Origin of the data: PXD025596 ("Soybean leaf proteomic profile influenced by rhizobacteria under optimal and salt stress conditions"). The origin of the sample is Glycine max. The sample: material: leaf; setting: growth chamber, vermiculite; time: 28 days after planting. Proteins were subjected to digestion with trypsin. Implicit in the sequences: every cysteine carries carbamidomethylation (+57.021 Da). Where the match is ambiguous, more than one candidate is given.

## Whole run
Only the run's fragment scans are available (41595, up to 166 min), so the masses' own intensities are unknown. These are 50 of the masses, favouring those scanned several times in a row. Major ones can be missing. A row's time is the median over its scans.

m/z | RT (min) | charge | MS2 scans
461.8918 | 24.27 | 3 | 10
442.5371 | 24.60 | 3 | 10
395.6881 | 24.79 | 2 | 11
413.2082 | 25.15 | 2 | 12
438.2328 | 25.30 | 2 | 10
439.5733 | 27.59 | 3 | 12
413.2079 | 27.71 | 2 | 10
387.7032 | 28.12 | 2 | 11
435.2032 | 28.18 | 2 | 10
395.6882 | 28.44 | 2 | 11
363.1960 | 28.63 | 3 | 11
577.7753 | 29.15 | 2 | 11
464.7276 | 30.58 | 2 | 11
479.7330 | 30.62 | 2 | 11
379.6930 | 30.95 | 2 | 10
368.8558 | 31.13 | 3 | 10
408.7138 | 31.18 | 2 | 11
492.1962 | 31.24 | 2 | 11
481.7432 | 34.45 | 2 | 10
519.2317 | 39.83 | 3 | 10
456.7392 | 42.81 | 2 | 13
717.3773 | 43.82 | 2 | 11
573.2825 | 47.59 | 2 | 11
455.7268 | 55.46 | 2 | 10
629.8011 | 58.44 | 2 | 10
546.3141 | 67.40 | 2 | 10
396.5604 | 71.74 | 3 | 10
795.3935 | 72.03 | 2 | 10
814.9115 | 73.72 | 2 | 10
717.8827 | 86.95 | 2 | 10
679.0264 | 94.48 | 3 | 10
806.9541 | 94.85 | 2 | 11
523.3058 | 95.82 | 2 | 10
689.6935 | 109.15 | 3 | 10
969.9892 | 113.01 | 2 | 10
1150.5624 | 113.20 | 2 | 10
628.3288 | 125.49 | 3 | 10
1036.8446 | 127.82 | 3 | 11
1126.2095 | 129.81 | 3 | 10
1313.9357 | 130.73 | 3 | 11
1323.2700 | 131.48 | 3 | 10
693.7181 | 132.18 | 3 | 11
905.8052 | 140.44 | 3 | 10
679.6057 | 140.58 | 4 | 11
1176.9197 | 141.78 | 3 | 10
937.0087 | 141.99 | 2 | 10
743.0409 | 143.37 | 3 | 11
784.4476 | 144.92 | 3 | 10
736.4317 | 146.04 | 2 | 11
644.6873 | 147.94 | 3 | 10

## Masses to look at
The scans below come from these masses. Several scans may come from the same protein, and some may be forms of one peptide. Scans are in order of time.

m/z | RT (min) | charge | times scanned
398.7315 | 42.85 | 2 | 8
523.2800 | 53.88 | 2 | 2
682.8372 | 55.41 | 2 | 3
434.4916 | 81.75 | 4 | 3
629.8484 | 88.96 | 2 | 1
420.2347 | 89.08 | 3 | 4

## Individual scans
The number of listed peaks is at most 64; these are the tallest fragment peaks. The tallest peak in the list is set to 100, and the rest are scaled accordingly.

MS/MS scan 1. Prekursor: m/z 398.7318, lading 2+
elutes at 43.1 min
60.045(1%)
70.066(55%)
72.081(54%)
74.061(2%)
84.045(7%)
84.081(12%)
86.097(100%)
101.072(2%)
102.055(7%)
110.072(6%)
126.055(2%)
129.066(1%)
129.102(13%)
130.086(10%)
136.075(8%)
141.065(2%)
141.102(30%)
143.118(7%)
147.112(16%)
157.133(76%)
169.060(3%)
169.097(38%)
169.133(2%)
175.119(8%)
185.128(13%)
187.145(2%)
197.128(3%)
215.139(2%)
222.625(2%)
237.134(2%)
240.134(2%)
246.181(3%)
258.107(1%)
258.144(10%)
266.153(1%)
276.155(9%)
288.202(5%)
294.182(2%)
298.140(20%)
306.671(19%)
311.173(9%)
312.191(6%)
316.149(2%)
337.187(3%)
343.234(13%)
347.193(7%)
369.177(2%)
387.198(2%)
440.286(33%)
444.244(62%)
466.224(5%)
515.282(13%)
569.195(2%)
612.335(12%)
Explained peaks:
147.112 → y1
276.155 → y2
347.193 → y3
444.244 → y4
222.625 → y4²⁺
515.282 → y5
258.144 → y5²⁺
612.335 → y6
306.671 → y6²⁺
185.128 → b2
129.102 → y1-H2O
130.086 → y1-NH3
157.133 → a2
141.102 → int. PA-CO
169.097 → int. PA
240.134 → int. APA
298.140 → int. PAE
337.187 → int. PAPA
369.177 → int. APAE
70.066 → imm(P)
84.045 → imm(E-H2O)
84.081 → imm(K-NH3)
86.097 → imm(L/I)
102.055 → imm(E)
Assignment: ALPAPAEK
Certainty: 99%
From: Rhodanese domain-containing protein (LOC100784482, I1MKL0)

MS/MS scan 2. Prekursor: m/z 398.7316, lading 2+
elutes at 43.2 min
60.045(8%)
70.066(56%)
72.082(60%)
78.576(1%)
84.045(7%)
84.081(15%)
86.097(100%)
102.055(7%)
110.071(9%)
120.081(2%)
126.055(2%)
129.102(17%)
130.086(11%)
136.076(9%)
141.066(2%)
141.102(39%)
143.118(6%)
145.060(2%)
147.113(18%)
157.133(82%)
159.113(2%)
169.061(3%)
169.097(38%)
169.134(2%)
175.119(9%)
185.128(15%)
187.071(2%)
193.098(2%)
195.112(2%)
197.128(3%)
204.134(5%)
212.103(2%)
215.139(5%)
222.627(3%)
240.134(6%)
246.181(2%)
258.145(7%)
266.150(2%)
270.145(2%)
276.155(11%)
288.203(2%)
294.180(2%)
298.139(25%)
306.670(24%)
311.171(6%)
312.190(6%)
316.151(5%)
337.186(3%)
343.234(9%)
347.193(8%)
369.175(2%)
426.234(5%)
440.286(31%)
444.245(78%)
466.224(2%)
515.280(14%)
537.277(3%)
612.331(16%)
Same precursor as scan 1 and at about the same time. Recurring here: scan 1's y2, y3, y4, y4²⁺, y5, y5²⁺, y6 and y6²⁺.
Explained peaks:
147.113 → y1
276.155 → y2
347.193 → y3
444.245 → y4
222.627 → y4²⁺
515.280 → y5
258.145 → y5²⁺
612.331 → y6
306.670 → y6²⁺
185.128 → b2
129.102 → y1-H2O
130.086 → y1-NH3
426.234 → y4-H2O
157.133 → a2
141.102 → int. PA-CO
169.097 → int. PA
240.134 → int. APA
266.150 → int. PAP
298.139 → int. PAE
337.186 → int. PAPA
369.175 → int. APAE
70.066 → imm(P)
84.045 → imm(E-H2O)
84.081 → imm(K-NH3)
86.097 → imm(L/I)
102.055 → imm(E)
Assignment: ALPAPAEK
Certainty: 99%
From: Rhodanese domain-containing protein (LOC100784482, I1MKL0)

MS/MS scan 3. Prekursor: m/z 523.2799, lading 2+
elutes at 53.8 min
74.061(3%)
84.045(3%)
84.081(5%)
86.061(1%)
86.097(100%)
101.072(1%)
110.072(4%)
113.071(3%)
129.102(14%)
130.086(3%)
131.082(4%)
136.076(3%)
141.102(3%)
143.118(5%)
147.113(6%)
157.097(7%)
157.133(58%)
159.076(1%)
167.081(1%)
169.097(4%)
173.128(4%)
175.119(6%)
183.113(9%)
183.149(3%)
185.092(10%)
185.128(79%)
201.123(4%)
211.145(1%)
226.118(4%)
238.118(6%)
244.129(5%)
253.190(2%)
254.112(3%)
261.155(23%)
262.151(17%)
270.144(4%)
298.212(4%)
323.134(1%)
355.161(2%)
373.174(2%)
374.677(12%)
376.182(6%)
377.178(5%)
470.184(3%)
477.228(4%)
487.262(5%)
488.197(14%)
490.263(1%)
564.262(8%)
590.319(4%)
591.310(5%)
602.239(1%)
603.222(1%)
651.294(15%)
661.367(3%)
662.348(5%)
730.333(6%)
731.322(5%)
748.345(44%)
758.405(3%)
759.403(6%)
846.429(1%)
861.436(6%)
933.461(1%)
Explained peaks:
147.113 → y1
261.155 → y2
376.182 → y3
477.228 → y4
564.262 → y5
651.294 → y6
748.345 → y7
374.677 → y7²⁺
861.436 → y8
185.128 → b2
298.212 → b3
129.102 → y1-H2O
130.086 → y1-NH3
244.129 → y2-NH3
730.333 → y7-H2O
731.322 → y7-NH3
157.133 → a2
157.097 → int. PS-CO
167.081 → int. PS-H2O
183.149 → int. LP-CO
185.092 → int. PS
211.145 → int. LP
373.174 → int. PSST
488.197 → int. PSSTD
602.239 → int. PSSTDN
74.061 → imm(T)
84.081 → imm(K-NH3)
86.097 → imm(L/I)
Assignment: ALLPSSTDNK
Certainty: 99%
From: Rhodanese domain-containing protein (LOC100784482, I1MKL0)

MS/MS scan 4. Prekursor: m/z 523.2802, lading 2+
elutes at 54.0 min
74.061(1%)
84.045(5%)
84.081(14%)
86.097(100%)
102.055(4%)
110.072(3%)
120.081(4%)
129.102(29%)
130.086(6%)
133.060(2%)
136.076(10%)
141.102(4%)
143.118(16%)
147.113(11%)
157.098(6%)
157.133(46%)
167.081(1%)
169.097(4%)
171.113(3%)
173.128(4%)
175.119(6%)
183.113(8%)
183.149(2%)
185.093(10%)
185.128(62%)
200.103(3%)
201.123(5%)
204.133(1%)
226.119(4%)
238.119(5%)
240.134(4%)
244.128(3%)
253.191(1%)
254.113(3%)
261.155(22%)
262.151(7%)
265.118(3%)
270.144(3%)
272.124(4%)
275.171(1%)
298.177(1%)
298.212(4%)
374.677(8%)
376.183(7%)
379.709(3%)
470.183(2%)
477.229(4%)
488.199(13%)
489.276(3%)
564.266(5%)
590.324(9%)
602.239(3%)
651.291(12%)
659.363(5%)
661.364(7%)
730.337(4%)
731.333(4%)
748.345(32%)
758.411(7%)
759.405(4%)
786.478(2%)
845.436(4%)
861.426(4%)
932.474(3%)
Same precursor as scan 3 and at about the same time. The peaks in common include that scan's y2, y3, y4, y5, y6, y7, y7²⁺ and y8.
Explained peaks:
147.113 → y1
261.155 → y2
376.183 → y3
477.229 → y4
564.266 → y5
651.291 → y6
748.345 → y7
374.677 → y7²⁺
861.426 → y8
185.128 → b2
298.212 → b3
129.102 → y1-H2O
130.086 → y1-NH3
244.128 → y2-NH3
730.337 → y7-H2O
157.133 → a2
157.098 → int. PS-CO
167.081 → int. PS-H2O
185.093 → int. PS
254.113 → int. PSS-H2O
272.124 → int. PSS
298.177 → int. LPS
488.199 → int. PSSTD
602.239 → int. PSSTDN
74.061 → imm(T)
84.081 → imm(K-NH3)
86.097 → imm(L/I)
Assignment: ALLPSSTDNK
Certainty: 99%
From: Rhodanese domain-containing protein (LOC100784482, I1MKL0)

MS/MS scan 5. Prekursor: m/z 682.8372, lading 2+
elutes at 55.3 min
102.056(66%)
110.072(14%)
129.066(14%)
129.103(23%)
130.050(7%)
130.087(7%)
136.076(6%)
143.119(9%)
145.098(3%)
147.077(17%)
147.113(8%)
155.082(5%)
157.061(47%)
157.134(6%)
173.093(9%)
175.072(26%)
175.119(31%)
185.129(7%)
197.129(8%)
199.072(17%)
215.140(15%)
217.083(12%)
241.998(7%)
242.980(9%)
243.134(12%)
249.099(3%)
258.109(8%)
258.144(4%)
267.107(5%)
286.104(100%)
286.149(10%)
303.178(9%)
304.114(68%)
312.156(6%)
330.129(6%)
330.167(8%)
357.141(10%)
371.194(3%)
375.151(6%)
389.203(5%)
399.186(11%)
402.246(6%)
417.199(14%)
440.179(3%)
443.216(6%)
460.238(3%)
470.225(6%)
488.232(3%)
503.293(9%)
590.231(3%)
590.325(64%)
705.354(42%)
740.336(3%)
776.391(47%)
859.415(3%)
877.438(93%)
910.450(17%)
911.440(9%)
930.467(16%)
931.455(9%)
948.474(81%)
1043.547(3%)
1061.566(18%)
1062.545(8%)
Explained peaks:
175.119 → y1
303.178 → y2
402.246 → y3
503.293 → y4
590.325 → y5
705.354 → y6
776.391 → y7
877.438 → y8
948.474 → y9
1061.566 → y10
175.072 → b2
304.114 → b3
417.199 → b4
488.232 → b5
286.149 → y2-NH3
930.467 → y9-H2O
931.455 → y9-NH3
1043.547 → y10-H2O
157.061 → b2-H2O
286.104 → b3-H2O
399.186 → b4-H2O
470.225 → b5-H2O
147.077 → a2
389.203 → a4
460.238 → a5
145.098 → int. AT-CO
155.082 → int. AT-H2O
157.134 → int. LA-CO
173.093 → int. AT
185.129 → int. LA
199.072 → int. SE-H2O
215.140 → int. EL-CO
217.083 → int. SE
243.134 → int. EL
312.156 → int. SEL-H2O
330.167 → int. SEL
375.151 → int. TADS
102.056 → imm(E)
Assignment: SSELATADSTVQR
Certainty: 99%
From: Rhodanese domain-containing protein (LOC100784482, I1MKL0)

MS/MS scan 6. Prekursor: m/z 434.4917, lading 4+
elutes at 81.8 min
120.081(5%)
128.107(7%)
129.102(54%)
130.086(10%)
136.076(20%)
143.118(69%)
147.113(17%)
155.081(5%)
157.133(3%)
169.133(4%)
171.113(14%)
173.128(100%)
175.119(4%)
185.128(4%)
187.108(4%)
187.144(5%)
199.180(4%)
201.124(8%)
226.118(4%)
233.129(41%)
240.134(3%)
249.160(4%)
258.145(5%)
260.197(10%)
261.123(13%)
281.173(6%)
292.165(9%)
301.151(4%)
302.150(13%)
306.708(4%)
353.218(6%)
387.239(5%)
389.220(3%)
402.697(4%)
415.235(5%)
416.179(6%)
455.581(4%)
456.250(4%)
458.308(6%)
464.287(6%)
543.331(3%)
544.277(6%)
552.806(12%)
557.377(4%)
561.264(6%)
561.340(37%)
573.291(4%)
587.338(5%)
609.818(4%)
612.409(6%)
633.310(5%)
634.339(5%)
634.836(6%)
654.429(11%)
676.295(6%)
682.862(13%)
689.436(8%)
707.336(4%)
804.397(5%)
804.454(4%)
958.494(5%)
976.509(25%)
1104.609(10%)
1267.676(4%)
Explained peaks:
147.113 → y1
260.197 → y2
464.287 → y4
561.340 → y5
281.173 → y5²⁺
689.436 → y6
804.454 → y7
976.509 → y9
1104.609 → y10
552.806 → y10²⁺
1267.676 → y11
634.339 → y11²⁺
682.862 → y12²⁺
455.581 → y12³⁺
171.113 → b2
258.145 → b3
129.102 → y1-H2O
130.086 → y1-NH3
958.494 → y9-H2O
240.134 → b3-H2O
353.218 → b4-H2O
143.118 → a2
155.081 → int. PG
173.128 → int. SI-CO
187.108 → int. VS
201.124 → int. SI
233.129 → int. PY-CO
261.123 → int. PY
292.165 → int. YK
301.151 → int. KGD
302.150 → int. PGF
389.220 → int. PYK
415.235 → int. PGFL
416.179 → int. KGDD
561.264 → int. PYKGD
676.295 → int. PYKGDD
120.081 → imm(F)
136.076 → imm(Y)
634.836 → y11²⁺+i
Assignment: AVSIPYKGDDKPGFLK
Certainty: 99%
From: Rhodanese domain-containing protein (LOC100784482, I1MKL0)

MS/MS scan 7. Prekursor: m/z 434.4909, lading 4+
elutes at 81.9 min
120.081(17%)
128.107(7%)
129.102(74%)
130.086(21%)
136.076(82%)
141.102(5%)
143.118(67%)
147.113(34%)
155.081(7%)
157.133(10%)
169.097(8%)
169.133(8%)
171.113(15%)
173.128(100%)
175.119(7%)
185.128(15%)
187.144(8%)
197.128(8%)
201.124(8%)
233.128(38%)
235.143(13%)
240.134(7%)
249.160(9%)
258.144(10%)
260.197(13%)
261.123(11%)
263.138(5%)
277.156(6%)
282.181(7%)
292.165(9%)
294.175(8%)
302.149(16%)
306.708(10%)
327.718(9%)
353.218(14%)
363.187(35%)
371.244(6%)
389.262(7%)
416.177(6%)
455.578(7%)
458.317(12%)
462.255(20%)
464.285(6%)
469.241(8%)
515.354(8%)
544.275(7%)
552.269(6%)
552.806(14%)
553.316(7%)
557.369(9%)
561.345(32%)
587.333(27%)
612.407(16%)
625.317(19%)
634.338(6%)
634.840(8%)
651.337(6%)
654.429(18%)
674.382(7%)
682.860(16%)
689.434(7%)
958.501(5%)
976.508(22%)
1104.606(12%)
Same precursor as scan 6 and at about the same time. The peaks in common include that scan's y4, y6, y9, y10, y10²⁺, y11²⁺, y12²⁺ and y12³⁺.
Explained peaks:
147.113 → y1
260.197 → y2
464.285 → y4
689.434 → y6
976.508 → y9
1104.606 → y10
552.806 → y10²⁺
634.338 → y11²⁺
682.860 → y12²⁺
455.578 → y12³⁺
171.113 → b2
258.144 → b3
129.102 → y1-H2O
130.086 → y1-NH3
958.501 → y9-H2O
240.134 → b3-H2O
353.218 → b4-H2O
143.118 → a2
302.149 → int. PGF
416.177 → int. KGDD
120.081 → imm(F)
136.076 → imm(Y)
634.840 → y11²⁺+i
Assignment: AVSIPYKGDDKPGFLK
Certainty: 99%
From: Rhodanese domain-containing protein (LOC100784482, I1MKL0)
Likely co-fragmented peptide: KFLDGIYVSEK (3+, m/z 433.57): y3 363.187, y4 462.255, y5 625.317, b6 674.382

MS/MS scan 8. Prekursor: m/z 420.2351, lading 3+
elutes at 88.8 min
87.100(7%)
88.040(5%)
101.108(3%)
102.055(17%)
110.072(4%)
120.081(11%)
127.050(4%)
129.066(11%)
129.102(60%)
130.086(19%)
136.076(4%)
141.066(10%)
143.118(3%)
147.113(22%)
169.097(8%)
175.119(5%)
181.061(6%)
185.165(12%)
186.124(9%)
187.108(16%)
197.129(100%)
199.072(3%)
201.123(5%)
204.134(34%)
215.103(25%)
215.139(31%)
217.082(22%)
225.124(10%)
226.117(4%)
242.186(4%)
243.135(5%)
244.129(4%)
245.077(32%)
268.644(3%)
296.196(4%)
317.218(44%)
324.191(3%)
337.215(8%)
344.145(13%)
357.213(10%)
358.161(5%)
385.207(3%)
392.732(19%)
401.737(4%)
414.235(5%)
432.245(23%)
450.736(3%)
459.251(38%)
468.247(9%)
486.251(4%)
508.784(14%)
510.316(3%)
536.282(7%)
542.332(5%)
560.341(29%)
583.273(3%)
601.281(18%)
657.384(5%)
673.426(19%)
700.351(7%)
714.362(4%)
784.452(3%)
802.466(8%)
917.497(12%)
Explained peaks:
147.113 → y1
204.134 → y2
317.218 → y3
432.245 → y4
560.341 → y5
673.426 → y6
337.215 → y6²⁺
802.466 → y7
401.737 → y7²⁺
917.497 → y8
459.251 → y8²⁺
508.784 → y9²⁺
243.135 → b2
129.102 → y1-H2O
130.086 → y1-NH3
186.124 → y2-H2O
187.108 → y2-NH3
414.235 → y4-H2O
542.332 → y5-H2O
784.452 → y7-H2O
392.732 → y7-H2O²⁺
450.736 → y8-NH3²⁺
225.124 → b2-H2O
324.191 → b3-H2O
102.055 → a1
215.139 → a2
215.103 → int. VD
217.082 → int. DE-CO
242.186 → int. IK
244.129 → int. KD
245.077 → int. DE
344.145 → int. VDE
357.213 → int. IKD
358.161 → int. DEI
88.040 → imm(D)
101.108 → imm(K)
Assignment: ELVDEIKDIGK
Certainty: 99%
From: Rhodanese domain-containing protein (LOC100784482, I1MKL0)

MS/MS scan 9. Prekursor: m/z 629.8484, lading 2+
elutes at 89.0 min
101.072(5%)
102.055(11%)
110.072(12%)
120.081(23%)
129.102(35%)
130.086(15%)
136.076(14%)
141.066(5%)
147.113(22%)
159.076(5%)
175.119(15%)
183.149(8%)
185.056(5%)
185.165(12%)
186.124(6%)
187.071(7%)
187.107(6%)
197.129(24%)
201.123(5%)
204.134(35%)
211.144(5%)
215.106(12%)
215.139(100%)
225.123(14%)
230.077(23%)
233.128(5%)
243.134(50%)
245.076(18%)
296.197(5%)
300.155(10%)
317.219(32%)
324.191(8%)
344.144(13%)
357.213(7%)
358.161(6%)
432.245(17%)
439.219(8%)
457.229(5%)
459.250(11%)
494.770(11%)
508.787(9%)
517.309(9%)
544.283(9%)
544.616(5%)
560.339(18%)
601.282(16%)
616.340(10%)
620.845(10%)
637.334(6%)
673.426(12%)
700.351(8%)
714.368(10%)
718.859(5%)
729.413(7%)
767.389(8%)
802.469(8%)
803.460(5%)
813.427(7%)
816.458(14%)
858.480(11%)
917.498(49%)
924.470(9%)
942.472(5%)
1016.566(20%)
Same neutral mass as scan 8, at another charge and at about the same time. Recurring here: scan 8's y3, y4, y5, y6, y7, y8, y8²⁺ and y9²⁺.
Explained peaks:
147.113 → y1
204.134 → y2
317.219 → y3
432.245 → y4
560.339 → y5
673.426 → y6
802.469 → y7
917.498 → y8
459.250 → y8²⁺
1016.566 → y9
508.787 → y9²⁺
243.134 → b2
457.229 → b4
942.472 → b8
129.102 → y1-H2O
130.086 → y1-NH3
186.124 → y2-H2O
187.107 → y2-NH3
225.123 → b2-H2O
324.191 → b3-H2O
439.219 → b4-H2O
924.470 → b8-H2O
102.055 → a1
215.139 → a2
620.845 → precursor-H2O²⁺
245.076 → int. DE
344.144 → int. VDE
357.213 → int. IKD
358.161 → int. DEI
Assignment: ELVDEIKDIGK
Certainty: 99%
From: Rhodanese domain-containing protein (LOC100784482, I1MKL0)

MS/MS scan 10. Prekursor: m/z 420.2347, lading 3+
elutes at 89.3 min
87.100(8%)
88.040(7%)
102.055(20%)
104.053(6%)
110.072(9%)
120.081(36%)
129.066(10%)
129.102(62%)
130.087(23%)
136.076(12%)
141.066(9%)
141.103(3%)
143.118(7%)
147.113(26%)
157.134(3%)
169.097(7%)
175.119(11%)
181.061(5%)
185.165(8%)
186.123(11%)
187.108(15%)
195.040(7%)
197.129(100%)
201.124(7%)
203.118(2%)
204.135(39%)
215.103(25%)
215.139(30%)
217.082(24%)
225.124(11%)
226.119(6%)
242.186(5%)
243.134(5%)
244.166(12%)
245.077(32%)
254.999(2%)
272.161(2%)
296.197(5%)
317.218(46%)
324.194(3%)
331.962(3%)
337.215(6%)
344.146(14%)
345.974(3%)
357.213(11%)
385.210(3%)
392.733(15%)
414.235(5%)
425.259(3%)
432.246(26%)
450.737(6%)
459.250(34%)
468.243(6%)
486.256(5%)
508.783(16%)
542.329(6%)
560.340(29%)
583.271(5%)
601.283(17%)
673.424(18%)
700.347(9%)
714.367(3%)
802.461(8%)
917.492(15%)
Same neutral mass as scan 9, in a different charge state and at about the same time. The peaks in common include scan 9's y3, y4, y5, y6, y7, y8, y8²⁺ and y9²⁺.
Explained peaks:
147.113 → y1
204.135 → y2
317.218 → y3
432.246 → y4
560.340 → y5
673.424 → y6
337.215 → y6²⁺
802.461 → y7
917.492 → y8
459.250 → y8²⁺
508.783 → y9²⁺
243.134 → b2
414.235 → b7²⁺
129.102 → y1-H2O
130.087 → y1-NH3
186.123 → y2-H2O
187.108 → y2-NH3
542.329 → y5-H2O
272.161 → y5-NH3²⁺
392.733 → y7-H2O²⁺
450.737 → y8-NH3²⁺
225.124 → b2-H2O
324.194 → b3-H2O
102.055 → a1
215.139 → a2
215.103 → int. VD
217.082 → int. DE-CO
242.186 → int. IK
245.077 → int. DE
344.146 → int. VDE
357.213 → int. IKD
486.256 → int. DEIK
88.040 → imm(D)
Assignment: ELVDEIKDIGK
Certainty: 99%
From: Rhodanese domain-containing protein (LOC100784482, I1MKL0)

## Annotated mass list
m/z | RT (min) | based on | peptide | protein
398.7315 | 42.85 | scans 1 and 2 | ALPAPAEK | Rhodanese domain-containing protein (I1MKL0)
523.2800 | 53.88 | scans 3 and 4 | ALLPSSTDNK | Rhodanese domain-containing protein (I1MKL0)
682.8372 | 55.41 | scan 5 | SSELATADSTVQR | Rhodanese domain-containing protein (I1MKL0)
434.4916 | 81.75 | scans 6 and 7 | AVSIPYKGDDKPGFLK | Rhodanese domain-containing protein (I1MKL0)
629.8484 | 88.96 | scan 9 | ELVDEIKDIGK | Rhodanese domain-containing protein (I1MKL0)
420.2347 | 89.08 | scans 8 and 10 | ELVDEIKDIGK | Rhodanese domain-containing protein (I1MKL0)

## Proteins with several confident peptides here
- Scans 1, 2, 3, 4, 5, 6, 7, 8, 9 and 10: 5 peptides of Rhodanese domain-containing protein (LOC100784482, I1MKL0). These scans cover residues 180-195 and 347-388 of its 455 residues.